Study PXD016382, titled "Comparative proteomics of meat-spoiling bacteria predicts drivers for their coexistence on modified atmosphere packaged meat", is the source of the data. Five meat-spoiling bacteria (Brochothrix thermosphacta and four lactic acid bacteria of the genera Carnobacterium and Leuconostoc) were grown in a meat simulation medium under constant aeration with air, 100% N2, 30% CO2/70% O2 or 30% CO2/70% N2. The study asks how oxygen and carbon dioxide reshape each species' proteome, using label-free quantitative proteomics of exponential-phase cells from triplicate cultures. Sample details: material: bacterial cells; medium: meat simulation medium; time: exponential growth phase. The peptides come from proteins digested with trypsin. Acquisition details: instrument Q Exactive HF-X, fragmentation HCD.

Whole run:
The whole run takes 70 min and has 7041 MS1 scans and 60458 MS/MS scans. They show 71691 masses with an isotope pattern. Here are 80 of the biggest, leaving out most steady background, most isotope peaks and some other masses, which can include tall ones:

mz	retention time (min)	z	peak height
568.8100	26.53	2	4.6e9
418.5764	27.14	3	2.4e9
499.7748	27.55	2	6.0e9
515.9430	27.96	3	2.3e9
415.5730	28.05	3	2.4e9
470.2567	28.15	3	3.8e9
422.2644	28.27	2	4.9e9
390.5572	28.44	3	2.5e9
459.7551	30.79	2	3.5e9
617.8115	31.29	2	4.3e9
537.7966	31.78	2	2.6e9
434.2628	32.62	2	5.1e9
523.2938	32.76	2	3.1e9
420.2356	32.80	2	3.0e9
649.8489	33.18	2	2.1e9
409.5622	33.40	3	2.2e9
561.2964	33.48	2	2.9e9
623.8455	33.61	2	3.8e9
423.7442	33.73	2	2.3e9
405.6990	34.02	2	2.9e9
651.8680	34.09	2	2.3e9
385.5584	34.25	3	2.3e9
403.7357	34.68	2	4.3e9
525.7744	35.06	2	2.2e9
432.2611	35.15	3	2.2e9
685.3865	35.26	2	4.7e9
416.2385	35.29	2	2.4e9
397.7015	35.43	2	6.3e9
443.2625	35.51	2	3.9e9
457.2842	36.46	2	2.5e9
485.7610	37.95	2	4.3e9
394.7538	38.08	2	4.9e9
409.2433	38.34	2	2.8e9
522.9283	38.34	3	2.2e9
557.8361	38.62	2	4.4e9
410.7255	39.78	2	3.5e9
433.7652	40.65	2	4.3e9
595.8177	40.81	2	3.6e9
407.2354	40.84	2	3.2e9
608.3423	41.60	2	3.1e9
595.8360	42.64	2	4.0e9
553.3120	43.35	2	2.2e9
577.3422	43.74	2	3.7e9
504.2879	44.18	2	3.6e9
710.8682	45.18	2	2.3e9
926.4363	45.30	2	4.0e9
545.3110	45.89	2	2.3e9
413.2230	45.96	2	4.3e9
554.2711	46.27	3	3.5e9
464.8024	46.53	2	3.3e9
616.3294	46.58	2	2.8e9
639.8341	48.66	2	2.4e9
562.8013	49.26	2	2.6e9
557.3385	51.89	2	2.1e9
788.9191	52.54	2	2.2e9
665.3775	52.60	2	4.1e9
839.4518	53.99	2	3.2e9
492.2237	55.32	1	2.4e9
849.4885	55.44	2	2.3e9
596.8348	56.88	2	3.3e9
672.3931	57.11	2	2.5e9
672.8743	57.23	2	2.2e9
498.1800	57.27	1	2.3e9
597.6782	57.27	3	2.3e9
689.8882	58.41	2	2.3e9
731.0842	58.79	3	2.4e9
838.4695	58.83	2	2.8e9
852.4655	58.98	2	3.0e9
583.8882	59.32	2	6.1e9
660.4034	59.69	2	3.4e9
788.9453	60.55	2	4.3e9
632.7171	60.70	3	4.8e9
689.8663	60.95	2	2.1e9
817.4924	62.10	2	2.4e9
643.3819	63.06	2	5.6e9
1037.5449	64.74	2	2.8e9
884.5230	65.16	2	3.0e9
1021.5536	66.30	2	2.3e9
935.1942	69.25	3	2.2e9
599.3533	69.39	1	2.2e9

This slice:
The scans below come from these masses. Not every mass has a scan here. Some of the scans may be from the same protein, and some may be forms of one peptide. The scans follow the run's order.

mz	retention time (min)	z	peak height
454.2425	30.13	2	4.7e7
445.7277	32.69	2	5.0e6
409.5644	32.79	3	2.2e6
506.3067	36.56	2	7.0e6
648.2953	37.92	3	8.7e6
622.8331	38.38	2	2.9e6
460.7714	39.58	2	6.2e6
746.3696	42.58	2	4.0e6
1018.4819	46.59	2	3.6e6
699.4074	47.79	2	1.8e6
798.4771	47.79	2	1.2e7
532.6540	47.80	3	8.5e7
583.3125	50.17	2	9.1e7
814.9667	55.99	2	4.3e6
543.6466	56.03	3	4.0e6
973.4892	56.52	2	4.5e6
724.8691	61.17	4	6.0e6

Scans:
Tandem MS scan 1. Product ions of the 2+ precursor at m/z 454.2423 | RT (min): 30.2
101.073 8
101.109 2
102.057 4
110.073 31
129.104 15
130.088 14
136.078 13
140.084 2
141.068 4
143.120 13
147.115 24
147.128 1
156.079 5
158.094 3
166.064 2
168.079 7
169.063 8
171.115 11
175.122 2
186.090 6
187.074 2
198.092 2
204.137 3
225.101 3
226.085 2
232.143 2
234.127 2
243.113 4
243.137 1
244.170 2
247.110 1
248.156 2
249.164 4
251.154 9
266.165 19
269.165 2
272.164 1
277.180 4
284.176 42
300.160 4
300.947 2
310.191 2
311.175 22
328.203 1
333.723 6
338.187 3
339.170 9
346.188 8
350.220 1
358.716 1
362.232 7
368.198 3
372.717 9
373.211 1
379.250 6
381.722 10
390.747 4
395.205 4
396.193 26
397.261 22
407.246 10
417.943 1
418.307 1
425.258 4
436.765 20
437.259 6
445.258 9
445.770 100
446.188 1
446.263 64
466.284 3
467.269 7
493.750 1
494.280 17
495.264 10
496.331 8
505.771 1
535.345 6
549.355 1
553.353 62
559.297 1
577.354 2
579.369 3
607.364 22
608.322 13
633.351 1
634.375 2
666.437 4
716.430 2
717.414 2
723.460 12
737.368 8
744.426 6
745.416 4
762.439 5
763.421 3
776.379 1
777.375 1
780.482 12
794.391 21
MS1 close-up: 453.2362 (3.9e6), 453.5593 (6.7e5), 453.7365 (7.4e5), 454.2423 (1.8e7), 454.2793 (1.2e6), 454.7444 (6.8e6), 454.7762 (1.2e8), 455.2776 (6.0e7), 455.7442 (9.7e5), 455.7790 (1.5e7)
Labelled peaks: 175.12 is y(1) +R, 232.14 is y(2) +G, 346.19 is y(3) +N, 445.26 is y(4) +V, 608.32 is y(5) +Y, 737.37 is y(6) +E, 794.39 is y(7) +G, 171.12 is b(2) +LG, 300.16 is b(3) +E, 158.09 is y(1)-NH3, 776.38 is y(7)-H2O, 143.12 is a(2), 272.16 is a(3), 102.06 is imm E, 136.08 is imm Y
Peptide matches:
- LGEYVNGR	90%
From: DNA-binding protein (BTBSAS_100025, A0A291BV87)

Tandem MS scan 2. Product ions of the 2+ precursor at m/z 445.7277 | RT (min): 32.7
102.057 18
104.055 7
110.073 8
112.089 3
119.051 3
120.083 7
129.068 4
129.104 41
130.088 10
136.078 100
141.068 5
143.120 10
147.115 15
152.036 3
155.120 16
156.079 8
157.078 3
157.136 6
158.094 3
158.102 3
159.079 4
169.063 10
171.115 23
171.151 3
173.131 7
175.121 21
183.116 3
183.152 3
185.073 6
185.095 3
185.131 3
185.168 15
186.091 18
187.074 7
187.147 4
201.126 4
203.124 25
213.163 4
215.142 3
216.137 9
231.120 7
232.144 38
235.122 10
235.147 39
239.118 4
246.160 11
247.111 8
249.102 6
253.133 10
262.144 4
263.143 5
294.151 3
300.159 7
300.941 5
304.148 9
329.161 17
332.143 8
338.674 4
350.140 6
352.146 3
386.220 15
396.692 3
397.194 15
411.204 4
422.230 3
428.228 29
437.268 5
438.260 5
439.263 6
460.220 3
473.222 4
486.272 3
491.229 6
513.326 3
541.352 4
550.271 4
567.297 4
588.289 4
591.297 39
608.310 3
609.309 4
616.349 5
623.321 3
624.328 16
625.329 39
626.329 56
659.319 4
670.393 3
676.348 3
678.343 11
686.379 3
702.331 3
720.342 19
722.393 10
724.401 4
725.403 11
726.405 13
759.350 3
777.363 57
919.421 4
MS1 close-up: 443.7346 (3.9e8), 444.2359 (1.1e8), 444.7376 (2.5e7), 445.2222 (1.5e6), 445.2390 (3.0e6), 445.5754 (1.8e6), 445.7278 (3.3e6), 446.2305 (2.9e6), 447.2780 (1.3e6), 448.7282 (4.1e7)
Compared with scan 1, this peptide measures about 17.03 Da lighter. Shared peaks include that scan's b(2), b(3), y(1) and y(2). Shifted by that mass: scan 1's y(3) to 329.16, y(4) to 428.23, y(5) to 591.30, y(6) to 720.34, y(7) to 777.36.
Labelled peaks: 175.12 is y(1) +R, 232.14 is y(2) +G, 329.16 is y(3) +N(-nh3), 428.23 is y(4) +V, 591.30 is y(5) +Y, 720.34 is y(6) +E, 777.36 is y(7) +G, 171.12 is b(2) +LG, 300.16 is b(3) +E, 659.32 is b(6) +YVN(-nh3), 158.09 is y(1)-NH3, 411.20 is y(4)-NH3, 702.33 is y(6)-H2O, 759.35 is y(7)-H2O, 143.12 is a(2), 350.14 is int(GEY), 102.06 is imm E, 112.09 is imm R-NH3, 136.08 is imm Y
Peptide matches:
- LGEYVN(-nh3)GR	75%
- something else	25%
From: DNA-binding protein (BTBSAS_100025, A0A291BV87), if the peptide is right

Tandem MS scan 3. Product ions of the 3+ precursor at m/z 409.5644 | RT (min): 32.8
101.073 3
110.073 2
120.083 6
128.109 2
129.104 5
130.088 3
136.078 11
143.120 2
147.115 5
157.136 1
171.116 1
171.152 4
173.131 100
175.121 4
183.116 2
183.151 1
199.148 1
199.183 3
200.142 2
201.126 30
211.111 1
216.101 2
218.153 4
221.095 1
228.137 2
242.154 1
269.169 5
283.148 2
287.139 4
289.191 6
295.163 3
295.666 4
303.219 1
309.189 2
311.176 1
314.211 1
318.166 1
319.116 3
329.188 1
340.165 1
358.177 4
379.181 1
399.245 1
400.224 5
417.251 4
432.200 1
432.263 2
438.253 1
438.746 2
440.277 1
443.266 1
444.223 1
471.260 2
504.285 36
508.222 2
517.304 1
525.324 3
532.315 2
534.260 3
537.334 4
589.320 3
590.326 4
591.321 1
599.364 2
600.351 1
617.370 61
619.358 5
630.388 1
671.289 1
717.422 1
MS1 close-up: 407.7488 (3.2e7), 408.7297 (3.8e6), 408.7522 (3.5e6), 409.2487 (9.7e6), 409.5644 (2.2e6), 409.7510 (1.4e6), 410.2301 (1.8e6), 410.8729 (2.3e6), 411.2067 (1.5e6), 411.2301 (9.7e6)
Labelled peaks: 175.12 is y(1) +R, 303.22 is y(2) +K, 440.28 is y(3) +H, 537.33 is y(4) +P, 269.17 is y(4)++, 532.32 is y(9)++, 221.10 is b(2) +YG, 438.25 is y(7)-H2O++, 438.75 is y(7)-NH3++, 101.07 is imm Q, 110.07 is imm H, 136.08 is imm Y
Peptide matches:
- YGLQIDPHKR	90%
From: Guanosine ABC transporter (ATP-binding protein) (nupO, A0A2X0PZL5)
Another precursor seems to contribute: SLISQAAK [z=2] - 147.12 is y(1), 201.13 is b(2), 218.15 is y(2), 289.19 is y(3), 314.21 is b(3), 417.25 is y(4), 504.29 is y(5), 617.37 is y(6)

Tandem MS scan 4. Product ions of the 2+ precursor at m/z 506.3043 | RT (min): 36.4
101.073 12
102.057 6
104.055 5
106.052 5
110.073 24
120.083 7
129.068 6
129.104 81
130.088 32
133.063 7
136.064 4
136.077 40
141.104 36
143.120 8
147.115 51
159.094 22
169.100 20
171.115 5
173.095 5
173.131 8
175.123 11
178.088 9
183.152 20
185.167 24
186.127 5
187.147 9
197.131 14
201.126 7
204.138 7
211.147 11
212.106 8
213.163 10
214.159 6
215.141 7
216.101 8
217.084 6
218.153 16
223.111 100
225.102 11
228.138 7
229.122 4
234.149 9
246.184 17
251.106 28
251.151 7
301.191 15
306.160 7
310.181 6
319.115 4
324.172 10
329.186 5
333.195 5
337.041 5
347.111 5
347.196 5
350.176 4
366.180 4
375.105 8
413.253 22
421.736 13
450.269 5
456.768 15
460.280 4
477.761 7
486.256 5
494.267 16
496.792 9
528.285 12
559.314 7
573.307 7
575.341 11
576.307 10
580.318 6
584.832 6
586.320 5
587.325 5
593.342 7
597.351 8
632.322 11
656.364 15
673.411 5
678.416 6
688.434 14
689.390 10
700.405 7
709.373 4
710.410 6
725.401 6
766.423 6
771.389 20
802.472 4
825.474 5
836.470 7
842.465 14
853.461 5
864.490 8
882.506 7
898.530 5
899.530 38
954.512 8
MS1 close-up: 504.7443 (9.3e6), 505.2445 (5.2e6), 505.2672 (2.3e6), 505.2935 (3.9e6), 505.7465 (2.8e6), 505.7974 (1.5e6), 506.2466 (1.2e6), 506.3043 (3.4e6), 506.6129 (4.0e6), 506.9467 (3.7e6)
Labelled peaks: 147.12 is y(1) +K, 246.18 is y(2) +V, 688.43 is y(6), 413.25 is y(7)++ +H, 456.77 is y(8)++ +S, 324.17 is b(3) +VSH, 766.42 is b(7), 129.10 is y(1)-H2O, 130.09 is y(1)-NH3, 169.10 is b(2)-H2O, 306.16 is b(3)-H2O, 102.06 is imm E, 110.07 is imm H
Peptide matches:
- VSHLSLEVK	99%
From: Guanosine ABC transporter (ATP-binding protein) (nupO, A0A2X0PZL5)
Another precursor seems to contribute: SYVLTTQQHLEAK [z=3] - 218.15 is y(2), 251.11 is b(2), 347.20 is y(3), 350.18 is b(3), 460.28 is y(4), 725.40 is y(6), 853.46 is y(7), 954.51 is y(8)

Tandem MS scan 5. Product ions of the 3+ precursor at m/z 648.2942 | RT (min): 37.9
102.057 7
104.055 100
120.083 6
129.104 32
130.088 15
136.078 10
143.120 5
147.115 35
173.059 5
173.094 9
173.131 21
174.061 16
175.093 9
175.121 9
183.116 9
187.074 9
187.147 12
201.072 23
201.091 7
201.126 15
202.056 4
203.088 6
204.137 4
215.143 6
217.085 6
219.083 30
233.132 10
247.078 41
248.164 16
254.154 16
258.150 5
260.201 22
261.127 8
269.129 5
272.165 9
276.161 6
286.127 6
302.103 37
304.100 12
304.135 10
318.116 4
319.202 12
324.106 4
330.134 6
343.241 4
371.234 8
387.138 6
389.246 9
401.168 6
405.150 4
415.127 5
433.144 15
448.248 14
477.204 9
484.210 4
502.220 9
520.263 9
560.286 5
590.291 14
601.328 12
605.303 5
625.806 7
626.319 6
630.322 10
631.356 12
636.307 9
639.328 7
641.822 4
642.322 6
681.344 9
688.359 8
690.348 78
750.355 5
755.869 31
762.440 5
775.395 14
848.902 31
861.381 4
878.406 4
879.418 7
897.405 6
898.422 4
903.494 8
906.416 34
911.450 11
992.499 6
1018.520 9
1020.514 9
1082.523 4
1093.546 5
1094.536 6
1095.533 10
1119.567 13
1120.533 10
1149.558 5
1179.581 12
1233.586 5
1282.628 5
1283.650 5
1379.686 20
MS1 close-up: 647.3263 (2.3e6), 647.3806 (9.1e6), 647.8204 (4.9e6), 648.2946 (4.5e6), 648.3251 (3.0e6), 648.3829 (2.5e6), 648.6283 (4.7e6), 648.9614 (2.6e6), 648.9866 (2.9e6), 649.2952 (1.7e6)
Labelled peaks: 147.12 is y(1) +K, 260.20 is y(2) +I, 389.25 is y(3) +E, 601.33 is y(5) +PD, 688.36 is y(6) +S, 775.40 is y(7) +S, 903.49 is y(8) +K, 1018.52 is y(9) +D, 1119.57 is y(10) +T, 560.29 is y(10)++, 1282.63 is y(11) +Y, 641.82 is y(11)++, 1379.69 is y(12) +P, 690.35 is y(12)++, 755.87 is y(13)++ +M, 848.90 is y(15)++ +GE, 906.42 is y(16)++ +D, 247.08 is b(2) +MD, 304.10 is b(3) +G, 433.14 is b(4) +E, 129.10 is y(1)-H2O, 130.09 is y(1)-NH3, 371.23 is y(3)-H2O, 681.34 is y(12)-H2O++, 897.41 is y(16)-H2O++, 219.08 is a(2), 405.15 is a(4), 173.06 is int(DG), 187.07 is int(GE), 217.09 is int(TD), 233.13 is int(PY-CO), 261.13 is int(PY), 302.10 is int(DGE), 318.12 is int(GEM), 477.20 is int(PYTD), 605.30 is int(PYTDK), 102.06 is imm E, 104.06 is imm M, 136.08 is imm Y, 642.32 is y(11)++ 13C
Peptide matches:
- MDGEMPYTDKSSPDEIK	99%
From: DNA-binding protein (BTBSAS_100025, A0A291BV87)

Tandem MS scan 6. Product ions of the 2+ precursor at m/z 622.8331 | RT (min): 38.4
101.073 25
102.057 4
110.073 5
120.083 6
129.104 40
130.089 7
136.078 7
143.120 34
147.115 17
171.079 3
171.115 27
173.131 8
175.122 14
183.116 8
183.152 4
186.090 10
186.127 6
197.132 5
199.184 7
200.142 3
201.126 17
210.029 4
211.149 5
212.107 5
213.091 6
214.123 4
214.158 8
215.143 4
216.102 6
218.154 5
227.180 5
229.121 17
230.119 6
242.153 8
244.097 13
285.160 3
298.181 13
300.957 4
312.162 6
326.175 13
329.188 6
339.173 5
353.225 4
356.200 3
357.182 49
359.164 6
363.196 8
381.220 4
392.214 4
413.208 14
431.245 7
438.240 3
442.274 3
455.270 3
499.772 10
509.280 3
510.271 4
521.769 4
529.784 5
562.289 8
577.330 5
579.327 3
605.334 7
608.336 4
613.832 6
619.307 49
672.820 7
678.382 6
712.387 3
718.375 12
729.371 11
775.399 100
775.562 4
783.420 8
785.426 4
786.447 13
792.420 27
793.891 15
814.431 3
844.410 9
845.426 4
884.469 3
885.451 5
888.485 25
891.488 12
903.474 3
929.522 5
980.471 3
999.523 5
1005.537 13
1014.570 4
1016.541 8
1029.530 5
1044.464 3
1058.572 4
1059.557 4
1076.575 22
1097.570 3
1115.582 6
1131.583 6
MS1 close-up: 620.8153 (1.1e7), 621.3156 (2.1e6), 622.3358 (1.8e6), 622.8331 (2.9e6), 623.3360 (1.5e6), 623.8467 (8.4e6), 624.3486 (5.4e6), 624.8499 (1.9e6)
Labelled peaks: 175.12 is y(1) +R, 431.25 is y(3) +QQ, 562.29 is y(4) +M, 619.31 is y(5) +G, 718.38 is y(6) +V, 775.40 is y(7) +G, 888.49 is y(8) +I, 1016.54 is y(9) +Q, 1131.58 is y(10) +D, 229.12 is b(2) +ID, 357.18 is b(3) +Q, 814.43 is b(8), 999.52 is y(9)-NH3, 339.17 is b(3)-H2O, 509.28 is b(5)-H2O, 201.13 is a(2), 329.19 is a(3), 613.83 is p-H2O++, 214.12 is int(GVG), 101.07 is imm Q
Peptide matches:
- IDQIGVGMQQR	99%
From: Guanosine ABC transporter (ATP-binding protein) (nupO, A0A2X0PZL5)

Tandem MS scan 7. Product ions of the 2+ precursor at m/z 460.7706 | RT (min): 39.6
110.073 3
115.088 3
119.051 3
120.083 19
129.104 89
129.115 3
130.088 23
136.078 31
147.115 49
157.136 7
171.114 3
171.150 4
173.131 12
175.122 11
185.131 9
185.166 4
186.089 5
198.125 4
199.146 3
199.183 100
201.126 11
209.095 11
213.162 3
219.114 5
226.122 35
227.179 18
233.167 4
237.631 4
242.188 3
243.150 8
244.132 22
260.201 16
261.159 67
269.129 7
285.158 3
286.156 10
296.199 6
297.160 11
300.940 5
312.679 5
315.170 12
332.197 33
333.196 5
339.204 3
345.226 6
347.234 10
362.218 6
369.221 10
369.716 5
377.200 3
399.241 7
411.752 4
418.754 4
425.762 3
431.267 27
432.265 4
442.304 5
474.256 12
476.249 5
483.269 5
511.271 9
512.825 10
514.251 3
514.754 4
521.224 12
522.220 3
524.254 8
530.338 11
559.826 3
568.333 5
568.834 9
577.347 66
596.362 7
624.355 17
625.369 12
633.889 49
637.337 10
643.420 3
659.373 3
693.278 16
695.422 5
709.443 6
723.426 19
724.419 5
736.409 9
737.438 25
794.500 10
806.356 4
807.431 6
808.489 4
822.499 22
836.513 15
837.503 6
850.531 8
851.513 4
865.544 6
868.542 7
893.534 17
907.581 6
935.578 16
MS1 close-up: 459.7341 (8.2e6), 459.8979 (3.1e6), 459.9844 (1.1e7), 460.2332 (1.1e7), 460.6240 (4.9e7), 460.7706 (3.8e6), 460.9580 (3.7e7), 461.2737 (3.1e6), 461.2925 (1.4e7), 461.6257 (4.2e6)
Labelled peaks: 175.12 is y(1) +R, 524.25 is y(4) +YEG, 637.34 is y(5) +I, 736.41 is y(6) +V, 185.13 is b(2) +IA, 157.14 is a(2), 129.12 is imm R, 136.08 is imm Y
Peptide matches:
- IAVIYEGR	80%
- something else	20%
From: Guanosine ABC transporter (ATP-binding protein) (nupO, A0A2X0PZL5), if the peptide is right

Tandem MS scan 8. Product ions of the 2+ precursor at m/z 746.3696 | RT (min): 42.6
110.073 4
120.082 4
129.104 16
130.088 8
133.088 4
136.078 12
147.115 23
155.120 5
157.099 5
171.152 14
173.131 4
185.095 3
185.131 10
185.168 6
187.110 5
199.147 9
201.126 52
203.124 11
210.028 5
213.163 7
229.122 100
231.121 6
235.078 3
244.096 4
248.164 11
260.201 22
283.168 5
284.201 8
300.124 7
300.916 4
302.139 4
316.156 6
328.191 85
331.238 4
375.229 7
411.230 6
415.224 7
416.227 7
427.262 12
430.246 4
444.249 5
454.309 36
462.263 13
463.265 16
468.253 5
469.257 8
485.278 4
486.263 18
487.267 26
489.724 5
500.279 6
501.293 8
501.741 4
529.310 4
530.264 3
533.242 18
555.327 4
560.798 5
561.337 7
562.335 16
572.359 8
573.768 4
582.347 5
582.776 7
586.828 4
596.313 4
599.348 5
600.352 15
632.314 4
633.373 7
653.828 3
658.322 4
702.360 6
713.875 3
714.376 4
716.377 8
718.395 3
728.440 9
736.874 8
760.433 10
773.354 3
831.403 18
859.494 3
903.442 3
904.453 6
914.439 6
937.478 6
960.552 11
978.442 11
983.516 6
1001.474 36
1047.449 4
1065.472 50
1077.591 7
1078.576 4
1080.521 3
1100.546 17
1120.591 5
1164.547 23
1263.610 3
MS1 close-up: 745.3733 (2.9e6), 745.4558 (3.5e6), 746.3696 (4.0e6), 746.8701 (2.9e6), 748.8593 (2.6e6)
Labelled peaks: 147.12 is y(1) +K, 260.20 is y(2) +L, 454.31 is y(4) +PP, 716.38 is y(6) +DM(ox), 831.40 is y(7) +D, 978.44 is y(8) +M(ox), 489.72 is y(8)++, 1065.47 is y(9) +S, 533.24 is y(9)++, 1164.55 is y(10) +V, 582.78 is y(10)++, 1263.61 is y(11) +V, 632.31 is y(11)++, 229.12 is b(2) +DI, 328.19 is b(3) +V, 427.26 is b(4) +V, 129.10 is y(1)-H2O, 130.09 is y(1)-NH3, 914.44 is y(8)-CH4SO, 1001.47 is y(9)-CH4SO, 1100.55 is y(10)-CH4SO, 573.77 is y(10)-H2O++, 201.13 is a(2), 171.15 is int(VV-CO), 185.17 is int(IV-CO), 187.11 is int(VS), 199.15 is int(VV), 213.16 is int(IV), 235.08 is int(SM(ox))
Peptide matches:
- DIVVSM(ox)DDM(ox)PPLK	99%
From: DNA-binding protein (BTBSAS_100025, A0A291BV87)

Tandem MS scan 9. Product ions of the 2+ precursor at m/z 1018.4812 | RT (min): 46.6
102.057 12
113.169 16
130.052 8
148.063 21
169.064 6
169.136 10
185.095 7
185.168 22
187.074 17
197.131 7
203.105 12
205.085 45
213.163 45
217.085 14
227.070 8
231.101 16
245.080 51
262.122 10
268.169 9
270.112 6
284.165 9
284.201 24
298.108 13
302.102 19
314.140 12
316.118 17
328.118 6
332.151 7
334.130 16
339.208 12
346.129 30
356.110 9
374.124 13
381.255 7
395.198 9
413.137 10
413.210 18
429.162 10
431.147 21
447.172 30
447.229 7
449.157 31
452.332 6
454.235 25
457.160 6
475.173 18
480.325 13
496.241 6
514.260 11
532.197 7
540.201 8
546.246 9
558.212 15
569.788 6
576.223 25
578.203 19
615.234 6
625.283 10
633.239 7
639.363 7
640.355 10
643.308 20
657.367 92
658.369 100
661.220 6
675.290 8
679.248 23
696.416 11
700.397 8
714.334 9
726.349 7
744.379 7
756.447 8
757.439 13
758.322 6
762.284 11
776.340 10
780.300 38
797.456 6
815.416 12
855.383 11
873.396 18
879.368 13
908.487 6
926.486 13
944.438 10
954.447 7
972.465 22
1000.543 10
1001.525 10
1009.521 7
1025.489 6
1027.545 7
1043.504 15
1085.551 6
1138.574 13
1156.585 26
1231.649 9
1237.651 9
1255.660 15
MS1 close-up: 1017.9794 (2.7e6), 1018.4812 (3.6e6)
Labelled peaks: 148.06 is y(1) +E, 205.09 is y(2) +G, 334.13 is y(3) +E, 449.16 is y(4) +D, 578.20 is y(5) +E, 679.25 is y(6) +T, 780.30 is y(7) +T, 879.37 is y(8) +V, 213.16 is b(2) +LV, 284.20 is b(3) +A, 381.26 is b(4) +P, 480.33 is b(5) +V, 797.46 is b(8) +SET, 1027.55 is b(10) +ET, 1156.59 is b(11) +E, 1255.66 is b(12) +V, 130.05 is y(1)-H2O, 187.07 is y(2)-H2O, 316.12 is y(3)-H2O, 431.15 is y(4)-H2O, 762.28 is y(7)-H2O, 908.49 is b(9)-H2O, 1138.57 is b(11)-H2O, 1237.65 is b(12)-H2O, 185.17 is a(2), 452.33 is a(5), 268.17 is int(VAP), 284.17 is int(PVS), 302.10 is int(DEG), 314.14 is int(TET-H2O), 328.12 is int(TED-H2O), 332.15 is int(TET), 346.13 is int(TED), 374.12 is int(EDE), 413.21 is int(PVSE), 475.17 is int(TEDE), 514.26 is int(PVSET), 102.06 is imm E
Peptide matches:
- LVAPVSETETEVTTEDEGE via the M+1 peak	99%
From: DNA-binding protein (BTBSAS_100025, A0A291BV87)

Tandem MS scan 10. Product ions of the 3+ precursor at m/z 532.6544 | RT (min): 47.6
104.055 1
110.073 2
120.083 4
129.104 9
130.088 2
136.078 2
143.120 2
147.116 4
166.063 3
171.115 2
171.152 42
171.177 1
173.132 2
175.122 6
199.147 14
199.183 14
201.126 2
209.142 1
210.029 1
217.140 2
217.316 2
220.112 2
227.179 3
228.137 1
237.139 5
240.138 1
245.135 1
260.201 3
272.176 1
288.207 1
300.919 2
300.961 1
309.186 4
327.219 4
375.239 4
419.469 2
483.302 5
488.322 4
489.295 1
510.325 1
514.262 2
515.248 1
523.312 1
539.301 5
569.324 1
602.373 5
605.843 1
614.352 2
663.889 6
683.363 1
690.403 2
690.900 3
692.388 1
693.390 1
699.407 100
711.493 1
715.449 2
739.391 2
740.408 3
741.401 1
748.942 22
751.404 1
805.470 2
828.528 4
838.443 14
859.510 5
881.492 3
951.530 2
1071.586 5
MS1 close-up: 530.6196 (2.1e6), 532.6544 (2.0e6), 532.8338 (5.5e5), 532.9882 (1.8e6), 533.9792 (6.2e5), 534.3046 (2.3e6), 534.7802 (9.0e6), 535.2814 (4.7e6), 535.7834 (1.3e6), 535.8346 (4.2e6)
Labelled peaks: 175.12 is y(1) +R, 288.21 is y(2) +L, 375.24 is y(3) +S, 488.32 is y(4) +I, 602.37 is y(5) +N, 715.45 is y(6) +L, 859.51 is y(8) +GS, 1071.59 is y(10) +PD, 614.35 is y(11)++ +R, 663.89 is y(12)++ +V, 699.41 is y(13)++ +A, 748.94 is y(14)++ +V, 199.15 is b(2) +VV, 881.49 is b(9), 605.84 is y(11)-NH3++, 690.40 is y(13)-H2O++, 690.90 is y(13)-NH3++, 171.15 is a(2), 143.12 is int(VA-CO), 171.12 is int(VA), 173.13 is int(SL-CO), 201.13 is int(SL), 228.14 is int(LN), 327.22 is int(AVR)
Peptide matches:
- VVAVRPDGSLNISLR	99%
From: DNA-binding protein (BTBSAS_100025, A0A291BV87)

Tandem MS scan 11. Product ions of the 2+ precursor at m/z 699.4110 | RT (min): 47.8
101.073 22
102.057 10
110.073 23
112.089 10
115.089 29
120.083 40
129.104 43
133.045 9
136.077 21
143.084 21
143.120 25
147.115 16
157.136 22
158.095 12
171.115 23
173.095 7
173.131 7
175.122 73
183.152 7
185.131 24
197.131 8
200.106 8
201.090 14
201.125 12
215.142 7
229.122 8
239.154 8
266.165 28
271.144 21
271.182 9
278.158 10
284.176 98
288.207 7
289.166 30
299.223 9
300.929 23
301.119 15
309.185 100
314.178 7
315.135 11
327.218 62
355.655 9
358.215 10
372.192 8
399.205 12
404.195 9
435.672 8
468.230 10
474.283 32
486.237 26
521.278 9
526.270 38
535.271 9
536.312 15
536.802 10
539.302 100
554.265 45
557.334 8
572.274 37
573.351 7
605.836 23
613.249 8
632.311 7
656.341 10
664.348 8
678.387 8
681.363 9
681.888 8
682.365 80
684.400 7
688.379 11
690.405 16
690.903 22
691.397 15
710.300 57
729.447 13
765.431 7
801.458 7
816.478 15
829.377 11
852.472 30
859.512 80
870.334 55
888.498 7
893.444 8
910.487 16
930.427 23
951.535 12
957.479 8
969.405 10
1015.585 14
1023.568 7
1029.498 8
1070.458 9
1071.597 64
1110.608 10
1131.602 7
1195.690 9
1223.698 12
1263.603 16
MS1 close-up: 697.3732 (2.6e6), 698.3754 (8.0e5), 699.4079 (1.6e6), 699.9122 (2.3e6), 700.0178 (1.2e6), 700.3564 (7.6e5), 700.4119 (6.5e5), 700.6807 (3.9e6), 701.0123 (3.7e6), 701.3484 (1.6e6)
Compared with scan 10, the neutral mass is about 198.13 Da lighter. The two peak together, so the shorter may have broken off the longer in the ion source. Recurring here: that scan's y(1), y(2), y(8) and y(10).
Labelled peaks: 175.12 is y(1) +R, 288.21 is y(2) +L, 859.51 is y(8), 1071.60 is y(10) +PD, 171.12 is b(2) +AV, 327.22 is b(3) +R, 539.30 is b(5) +PD, 910.49 is b(9), 1023.57 is b(10) +I, 1110.61 is b(11) +S, 1223.70 is b(12) +L, 158.10 is y(1)-NH3, 271.18 is y(2)-NH3, 358.22 is y(3)-NH3, 605.84 is y(11)-NH3++, 143.12 is a(2), 299.22 is a(3), 1195.69 is a(12), 690.41 is p-H2O++, 372.19 is int(GSLN), 112.09 is imm R-NH3, 690.90 is p-H2O++ 13C
Peptide matches:
- AVRPDGSLNISLR	99%
From: DNA-binding protein (BTBSAS_100025, A0A291BV87)

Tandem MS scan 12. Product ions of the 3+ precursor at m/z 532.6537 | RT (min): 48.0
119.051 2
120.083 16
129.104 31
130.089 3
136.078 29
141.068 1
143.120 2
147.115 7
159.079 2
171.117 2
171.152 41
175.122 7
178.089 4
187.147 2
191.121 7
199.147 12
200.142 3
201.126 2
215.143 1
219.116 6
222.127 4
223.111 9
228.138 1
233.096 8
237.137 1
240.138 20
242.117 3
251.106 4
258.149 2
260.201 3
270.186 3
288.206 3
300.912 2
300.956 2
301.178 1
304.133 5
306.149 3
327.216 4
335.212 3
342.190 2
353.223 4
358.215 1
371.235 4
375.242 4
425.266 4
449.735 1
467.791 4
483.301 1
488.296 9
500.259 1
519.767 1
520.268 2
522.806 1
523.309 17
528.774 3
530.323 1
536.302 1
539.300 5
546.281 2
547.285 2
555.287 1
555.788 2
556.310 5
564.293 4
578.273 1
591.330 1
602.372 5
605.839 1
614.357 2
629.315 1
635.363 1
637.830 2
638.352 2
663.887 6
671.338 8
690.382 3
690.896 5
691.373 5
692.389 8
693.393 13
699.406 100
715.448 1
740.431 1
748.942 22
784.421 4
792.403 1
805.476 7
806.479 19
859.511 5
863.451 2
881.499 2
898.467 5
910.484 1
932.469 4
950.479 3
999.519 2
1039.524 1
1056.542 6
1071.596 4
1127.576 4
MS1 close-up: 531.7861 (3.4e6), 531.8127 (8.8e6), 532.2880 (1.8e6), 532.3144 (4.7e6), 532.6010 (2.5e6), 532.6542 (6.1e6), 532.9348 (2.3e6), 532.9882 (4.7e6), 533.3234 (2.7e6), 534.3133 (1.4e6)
The same precursor as scan 10 and at about the same time. The peaks in common include scan 10's y(3), y(5), y(8), y(10), y(11)++, y(12)++, y(13)++ and y(14)++.
Labelled peaks: 175.12 is y(1) +R, 288.21 is y(2) +L, 375.24 is y(3) +S, 602.37 is y(5) +NI, 859.51 is y(8) +GSL, 1071.60 is y(10) +PD, 536.30 is y(10)++, 614.36 is y(11)++ +R, 663.89 is y(12)++ +V, 699.41 is y(13)++ +A, 748.94 is y(14)++ +V, 199.15 is b(2) +VV, 270.19 is b(3) +A, 881.50 is b(9), 358.22 is y(3)-NH3, 605.84 is y(11)-NH3++, 690.90 is y(13)-NH3++, 740.43 is y(14)-NH3++, 171.15 is a(2), 240.14 is int(GSL-H2O), 258.15 is int(GSL), 327.22 is int(AVR)
Peptide matches:
- VVAVRPDGSLNISLR	99%
From: DNA-binding protein (BTBSAS_100025, A0A291BV87)

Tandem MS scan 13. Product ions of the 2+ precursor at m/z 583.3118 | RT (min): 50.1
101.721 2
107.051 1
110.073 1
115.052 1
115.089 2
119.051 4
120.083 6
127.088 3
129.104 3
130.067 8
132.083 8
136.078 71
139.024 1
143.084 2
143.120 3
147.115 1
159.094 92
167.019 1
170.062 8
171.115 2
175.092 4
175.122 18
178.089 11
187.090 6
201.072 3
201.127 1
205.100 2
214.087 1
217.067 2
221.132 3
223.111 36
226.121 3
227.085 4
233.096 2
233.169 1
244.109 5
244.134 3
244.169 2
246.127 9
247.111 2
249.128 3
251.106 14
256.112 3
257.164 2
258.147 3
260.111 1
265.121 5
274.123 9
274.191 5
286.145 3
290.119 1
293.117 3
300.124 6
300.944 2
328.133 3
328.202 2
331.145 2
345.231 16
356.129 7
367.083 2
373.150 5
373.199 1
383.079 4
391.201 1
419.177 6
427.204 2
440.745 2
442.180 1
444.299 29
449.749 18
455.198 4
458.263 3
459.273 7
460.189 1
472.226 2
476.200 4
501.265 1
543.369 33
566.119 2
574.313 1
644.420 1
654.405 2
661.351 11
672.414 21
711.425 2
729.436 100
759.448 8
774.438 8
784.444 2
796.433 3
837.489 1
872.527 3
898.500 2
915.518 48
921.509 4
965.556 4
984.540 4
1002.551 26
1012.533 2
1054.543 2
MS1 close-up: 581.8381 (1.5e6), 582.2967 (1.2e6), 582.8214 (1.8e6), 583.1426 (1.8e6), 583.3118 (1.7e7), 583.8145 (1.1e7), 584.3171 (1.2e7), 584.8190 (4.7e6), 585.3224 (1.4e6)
Labelled peaks: 175.12 is y(1) +R, 274.19 is y(2) +V, 345.23 is y(3) +A, 444.30 is y(4) +V, 543.37 is y(5) +V, 672.41 is y(6) +E, 729.44 is y(7) +G, 915.52 is y(8) +W, 458.26 is y(8)++, 1002.55 is y(9) +S, 251.11 is b(2) +YS, 257.16 is y(2)-NH3, 328.20 is y(3)-NH3, 654.41 is y(6)-H2O, 711.43 is y(7)-H2O, 898.50 is y(8)-NH3, 449.75 is y(8)-NH3++, 984.54 is y(9)-H2O, 233.10 is b(2)-H2O, 419.18 is b(3)-H2O, 476.20 is b(4)-H2O, 223.11 is a(2), 143.12 is int(VA-CO), 171.12 is int(VA), 244.11 is int(WG), 246.13 is int(SW-CO), 256.11 is int(SW-H2O), 274.12 is int(SW), 286.15 is int(GEV), 331.15 is int(SWG), 460.19 is int(SWGE), 472.23 is int(WGEV), 136.08 is imm Y, 159.09 is imm W
Peptide matches:
- YSWGEVVAVR	99%
From: DNA-binding protein (BTBSAS_100025, A0A291BV87)

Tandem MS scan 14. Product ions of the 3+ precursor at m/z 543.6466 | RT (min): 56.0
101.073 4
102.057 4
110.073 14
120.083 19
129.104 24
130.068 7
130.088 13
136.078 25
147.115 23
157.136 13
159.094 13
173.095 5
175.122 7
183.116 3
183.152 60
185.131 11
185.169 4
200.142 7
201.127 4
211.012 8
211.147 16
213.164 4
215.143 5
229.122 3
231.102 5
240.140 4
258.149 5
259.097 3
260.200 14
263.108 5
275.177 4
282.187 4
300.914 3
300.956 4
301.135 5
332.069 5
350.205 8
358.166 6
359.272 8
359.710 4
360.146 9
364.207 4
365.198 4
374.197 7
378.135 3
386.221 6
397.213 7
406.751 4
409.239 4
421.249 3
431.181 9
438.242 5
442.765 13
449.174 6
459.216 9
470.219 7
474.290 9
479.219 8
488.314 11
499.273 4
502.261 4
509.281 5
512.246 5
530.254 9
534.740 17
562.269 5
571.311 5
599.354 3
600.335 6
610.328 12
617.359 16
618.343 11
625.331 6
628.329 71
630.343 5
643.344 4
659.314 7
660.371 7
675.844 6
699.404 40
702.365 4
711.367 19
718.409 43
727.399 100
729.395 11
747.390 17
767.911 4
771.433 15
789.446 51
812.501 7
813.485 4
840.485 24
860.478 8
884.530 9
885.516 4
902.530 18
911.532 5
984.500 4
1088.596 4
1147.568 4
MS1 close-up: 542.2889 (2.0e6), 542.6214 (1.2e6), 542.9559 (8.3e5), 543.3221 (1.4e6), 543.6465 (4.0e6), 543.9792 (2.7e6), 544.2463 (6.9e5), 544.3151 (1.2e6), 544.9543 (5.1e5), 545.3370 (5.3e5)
Labelled peaks: 147.12 is y(1) +K, 260.20 is y(2) +I, 359.27 is y(3) +V, 488.31 is y(4) +E, 617.36 is y(5) +E, 718.41 is y(6) +T, 359.71 is y(6)++, 789.45 is y(7) +A, 902.53 is y(8) +L, 628.33 is b(5), 727.40 is b(6) +V, 364.21 is b(6)++, 840.49 is b(7) +L, 571.31 is b(10)++ +ATE, 129.10 is y(1)-H2O, 130.09 is y(1)-NH3, 599.35 is y(5)-H2O, 600.34 is y(5)-NH3, 771.43 is y(7)-H2O, 386.22 is y(7)-H2O++, 442.77 is y(8)-H2O++, 699.40 is a(6), 157.14 is int(LA-CO), 173.10 is int(AT), 185.13 is int(LA), 185.17 is int(VL-CO), 201.13 is int(EV-CO), 213.16 is int(VL), 229.12 is int(EV), 231.10 is int(TE), 259.10 is int(EE), 358.17 is int(EEV), 360.15 is int(TEE), 431.18 is int(ATEE), 459.22 is int(TEEV), 102.06 is imm E, 159.09 is imm W
Peptide matches:
- DRLWGVLATEEVIK	99%
From: DNA-binding protein (BTBSAS_100025, A0A291BV87)

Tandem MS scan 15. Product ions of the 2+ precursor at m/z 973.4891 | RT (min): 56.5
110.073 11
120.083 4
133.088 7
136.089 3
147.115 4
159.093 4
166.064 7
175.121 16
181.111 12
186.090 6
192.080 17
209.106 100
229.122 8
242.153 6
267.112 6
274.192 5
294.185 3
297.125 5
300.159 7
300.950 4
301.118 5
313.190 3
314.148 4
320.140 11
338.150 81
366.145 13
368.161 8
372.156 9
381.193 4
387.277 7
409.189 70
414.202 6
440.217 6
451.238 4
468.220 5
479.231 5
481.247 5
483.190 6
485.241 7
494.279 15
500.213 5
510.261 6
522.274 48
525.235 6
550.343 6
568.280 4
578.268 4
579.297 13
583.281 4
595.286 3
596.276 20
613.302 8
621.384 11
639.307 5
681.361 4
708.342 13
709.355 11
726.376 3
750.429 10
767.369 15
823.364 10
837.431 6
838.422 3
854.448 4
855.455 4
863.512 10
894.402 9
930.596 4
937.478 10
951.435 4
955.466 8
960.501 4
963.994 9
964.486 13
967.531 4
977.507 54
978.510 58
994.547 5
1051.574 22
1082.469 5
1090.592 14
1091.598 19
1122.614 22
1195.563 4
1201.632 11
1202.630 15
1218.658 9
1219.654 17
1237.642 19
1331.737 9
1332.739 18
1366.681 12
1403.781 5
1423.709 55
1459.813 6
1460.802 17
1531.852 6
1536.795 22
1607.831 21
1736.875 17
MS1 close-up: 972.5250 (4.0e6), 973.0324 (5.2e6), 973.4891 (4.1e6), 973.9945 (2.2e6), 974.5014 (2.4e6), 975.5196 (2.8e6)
Labelled peaks: 175.12 is y(1) +R, 274.19 is y(2) +V, 387.28 is y(3) +L, 550.34 is y(4) +Y, 621.38 is y(5) +A, 750.43 is y(6) +E, 863.51 is y(7) +I, 994.55 is y(8) +M, 1051.57 is y(9) +G, 1122.61 is y(10) +A, 1237.64 is y(11) +D, 1366.68 is y(12) +E, 1423.71 is y(13) +G, 1536.80 is y(14) +L, 1607.83 is y(15) +A, 1736.88 is y(16) +E, 937.48 is y(17)++ +H, 209.11 is b(2) +AH, 338.15 is b(3) +E, 409.19 is b(4) +A, 522.27 is b(5) +L, 579.30 is b(6) +G, 708.34 is b(7) +E, 823.36 is b(8) +D, 894.40 is b(9) +A, 951.44 is b(10) +G, 1082.47 is b(11) +M, 1195.56 is b(12) +I, 320.14 is b(3)-H2O, 181.11 is a(2), 381.19 is a(4), 494.28 is a(5), 963.99 is p-H2O++, 964.49 is p-NH3++, 242.15 is int(ALG), 267.11 is int(HE), 300.16 is int(LGE), 451.24 is int(HEAL), 110.07 is imm H
Peptide matches:
- AHEALGEDAGMIEAYLVR via the M+1 peak	99%
From: DNA-binding protein (BTBSAS_100025, A0A291BV87)

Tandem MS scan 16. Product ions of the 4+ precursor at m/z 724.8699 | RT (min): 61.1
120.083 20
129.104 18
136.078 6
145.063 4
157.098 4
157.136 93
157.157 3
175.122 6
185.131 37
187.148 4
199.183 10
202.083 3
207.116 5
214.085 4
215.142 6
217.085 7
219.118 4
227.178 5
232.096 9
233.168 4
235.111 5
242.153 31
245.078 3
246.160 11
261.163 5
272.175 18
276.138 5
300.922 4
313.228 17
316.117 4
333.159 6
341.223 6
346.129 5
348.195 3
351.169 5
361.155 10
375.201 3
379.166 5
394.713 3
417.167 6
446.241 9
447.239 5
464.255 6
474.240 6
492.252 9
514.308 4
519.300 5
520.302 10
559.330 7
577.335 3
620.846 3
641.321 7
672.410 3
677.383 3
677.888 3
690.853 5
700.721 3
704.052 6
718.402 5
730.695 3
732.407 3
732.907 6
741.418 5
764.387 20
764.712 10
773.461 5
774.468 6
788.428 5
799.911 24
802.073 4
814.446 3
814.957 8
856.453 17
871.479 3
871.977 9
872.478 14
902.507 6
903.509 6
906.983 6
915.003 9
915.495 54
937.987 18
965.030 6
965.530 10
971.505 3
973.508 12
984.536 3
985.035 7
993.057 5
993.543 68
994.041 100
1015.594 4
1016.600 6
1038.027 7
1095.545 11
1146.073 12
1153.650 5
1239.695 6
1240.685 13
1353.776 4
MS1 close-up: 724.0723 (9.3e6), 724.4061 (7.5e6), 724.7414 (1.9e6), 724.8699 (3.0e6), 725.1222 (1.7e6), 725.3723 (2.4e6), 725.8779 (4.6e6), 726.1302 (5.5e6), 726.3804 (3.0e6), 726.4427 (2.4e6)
Labelled peaks: 175.12 is y(1) +R, 272.18 is y(2) +P, 514.31 is y(4) +IE, 641.32 is y(10)++, 690.85 is y(11)++ +V, 764.39 is y(12)++ +F, 799.91 is y(13)++ +A, 856.45 is y(14)++ +L, 937.99 is y(15)++ +Y, 973.51 is y(16)++ +A, 1038.03 is y(17)++ +E, 1095.55 is y(18)++ +D, 730.70 is y(18)+++, 1146.07 is y(19)++ +T, 802.07 is y(20)+++ +I, 145.06 is b(2) +SG, 232.10 is b(3) +S, 379.17 is b(4) +F, 492.25 is b(5) +L, 214.09 is b(3)-H2O, 361.16 is b(4)-H2O, 474.24 is b(5)-H2O, 351.17 is a(4), 464.26 is a(5), 316.12 is int(DEA), 346.13 is int(TDE), 348.20 is int(SFL), 417.17 is int(TDEA), 120.08 is imm F, 136.08 is imm Y
Peptide matches:
- SGSFLITDEAYLAFVHETERDIEPR via the M+1 peak	99%
From: DNA-binding protein (BTBSAS_100025, A0A291BV87)

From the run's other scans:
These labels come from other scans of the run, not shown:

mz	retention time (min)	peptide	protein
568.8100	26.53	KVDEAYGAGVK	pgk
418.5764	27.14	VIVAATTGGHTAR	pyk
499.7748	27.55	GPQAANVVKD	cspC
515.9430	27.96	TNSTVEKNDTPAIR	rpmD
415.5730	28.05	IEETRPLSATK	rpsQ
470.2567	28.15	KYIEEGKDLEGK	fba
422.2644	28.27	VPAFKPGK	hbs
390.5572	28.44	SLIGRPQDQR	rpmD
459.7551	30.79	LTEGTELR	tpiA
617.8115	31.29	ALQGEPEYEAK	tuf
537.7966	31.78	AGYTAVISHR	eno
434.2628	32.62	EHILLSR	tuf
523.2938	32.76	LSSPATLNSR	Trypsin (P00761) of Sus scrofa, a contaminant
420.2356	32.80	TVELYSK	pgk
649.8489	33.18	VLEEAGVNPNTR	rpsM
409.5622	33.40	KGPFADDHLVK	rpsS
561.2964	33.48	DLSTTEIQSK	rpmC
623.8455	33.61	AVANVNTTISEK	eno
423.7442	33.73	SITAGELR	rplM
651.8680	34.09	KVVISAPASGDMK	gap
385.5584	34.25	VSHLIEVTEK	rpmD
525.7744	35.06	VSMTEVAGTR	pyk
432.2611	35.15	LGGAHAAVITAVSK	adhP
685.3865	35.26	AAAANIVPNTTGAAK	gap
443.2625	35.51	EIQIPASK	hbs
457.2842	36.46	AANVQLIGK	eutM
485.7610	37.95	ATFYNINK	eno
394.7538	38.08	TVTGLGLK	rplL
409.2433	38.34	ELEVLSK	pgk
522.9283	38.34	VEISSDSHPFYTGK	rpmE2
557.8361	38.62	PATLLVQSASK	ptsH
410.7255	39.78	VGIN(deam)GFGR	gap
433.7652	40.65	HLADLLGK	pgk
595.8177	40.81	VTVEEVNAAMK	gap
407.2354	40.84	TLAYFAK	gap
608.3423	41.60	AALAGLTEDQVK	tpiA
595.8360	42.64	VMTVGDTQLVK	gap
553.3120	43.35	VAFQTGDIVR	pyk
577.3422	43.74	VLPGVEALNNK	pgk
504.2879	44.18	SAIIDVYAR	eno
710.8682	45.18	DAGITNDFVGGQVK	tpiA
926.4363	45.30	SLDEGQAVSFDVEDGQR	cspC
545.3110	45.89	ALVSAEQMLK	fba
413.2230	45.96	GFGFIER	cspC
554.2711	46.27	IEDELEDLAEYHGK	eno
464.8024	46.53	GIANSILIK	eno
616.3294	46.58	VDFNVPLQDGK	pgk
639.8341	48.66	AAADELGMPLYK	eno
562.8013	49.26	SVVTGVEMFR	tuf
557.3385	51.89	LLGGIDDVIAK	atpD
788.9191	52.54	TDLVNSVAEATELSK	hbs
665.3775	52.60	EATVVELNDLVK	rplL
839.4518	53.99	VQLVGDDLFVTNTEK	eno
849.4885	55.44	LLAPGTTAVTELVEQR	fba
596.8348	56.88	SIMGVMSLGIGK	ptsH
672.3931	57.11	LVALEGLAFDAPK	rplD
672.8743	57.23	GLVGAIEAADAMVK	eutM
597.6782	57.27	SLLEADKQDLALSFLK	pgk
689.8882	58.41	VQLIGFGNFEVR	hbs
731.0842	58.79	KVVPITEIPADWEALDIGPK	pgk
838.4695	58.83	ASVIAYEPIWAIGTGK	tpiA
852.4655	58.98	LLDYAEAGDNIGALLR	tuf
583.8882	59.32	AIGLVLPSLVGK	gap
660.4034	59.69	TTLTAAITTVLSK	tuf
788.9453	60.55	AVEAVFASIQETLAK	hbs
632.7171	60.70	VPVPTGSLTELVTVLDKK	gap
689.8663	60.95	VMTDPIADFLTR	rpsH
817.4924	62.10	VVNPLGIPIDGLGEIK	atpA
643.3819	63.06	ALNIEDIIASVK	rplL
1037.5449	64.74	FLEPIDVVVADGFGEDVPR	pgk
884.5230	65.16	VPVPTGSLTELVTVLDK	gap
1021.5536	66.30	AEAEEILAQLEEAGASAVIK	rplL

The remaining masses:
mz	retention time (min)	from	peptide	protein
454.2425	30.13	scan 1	LGEYVNGR	DNA-binding protein (A0A291BV87)
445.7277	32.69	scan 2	LGEYVN(-nh3)GR (uncertain)	DNA-binding protein (A0A291BV87), if the peptide is right
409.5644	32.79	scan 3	YGLQIDPHKR	nupO
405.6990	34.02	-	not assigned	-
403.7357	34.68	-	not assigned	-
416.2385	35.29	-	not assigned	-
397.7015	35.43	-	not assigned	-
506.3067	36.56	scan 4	VSHLSLEVK	nupO
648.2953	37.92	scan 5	MDGEMPYTDKSSPDEIK	DNA-binding protein (A0A291BV87)
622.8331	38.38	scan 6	IDQIGVGMQQR	nupO
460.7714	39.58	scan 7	IAVIYEGR (uncertain)	nupO, if the peptide is right
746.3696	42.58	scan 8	DIVVSM(ox)DDM(ox)PPLK	DNA-binding protein (A0A291BV87)
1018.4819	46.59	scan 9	LVAPVSETETEVTTEDEGE via the M+1 peak	DNA-binding protein (A0A291BV87)
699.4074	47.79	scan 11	AVRPDGSLNISLR	DNA-binding protein (A0A291BV87)
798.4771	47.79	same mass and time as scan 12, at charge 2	VVAVRPDGSLNISLR	DNA-binding protein (A0A291BV87)
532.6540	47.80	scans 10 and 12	VVAVRPDGSLNISLR	DNA-binding protein (A0A291BV87)
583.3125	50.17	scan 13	YSWGEVVAVR	DNA-binding protein (A0A291BV87)
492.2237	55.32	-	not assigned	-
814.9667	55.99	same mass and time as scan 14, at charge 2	DRLWGVLATEEVIK	DNA-binding protein (A0A291BV87)
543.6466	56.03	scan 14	DRLWGVLATEEVIK	DNA-binding protein (A0A291BV87)
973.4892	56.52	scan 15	AHEALGEDAGMIEAYLVR via the M+1 peak	DNA-binding protein (A0A291BV87)
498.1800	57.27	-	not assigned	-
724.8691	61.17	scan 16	SGSFLITDEAYLAFVHETERDIEPR via the M+1 peak	DNA-binding protein (A0A291BV87)
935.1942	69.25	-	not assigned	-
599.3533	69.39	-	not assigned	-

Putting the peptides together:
- Scans 1, 5, 8, 9, 10, 11, 12, 13, 14, 15 and 16: 10 peptides of DNA-binding protein (BTBSAS_100025, A0A291BV87). These scans cover residues 81-90, 104-116, 136-149, 174-221, 224-258 and 290-308 of its 308 residues. Scan 2 may belong here too.
- Scans 3, 4 and 6: 3 peptides of Guanosine ABC transporter (ATP-binding protein) (nupO, A0A2X0PZL5). These scans cover residues 128-148 and 274-282 of its 506 residues. Scan 7 may belong here too.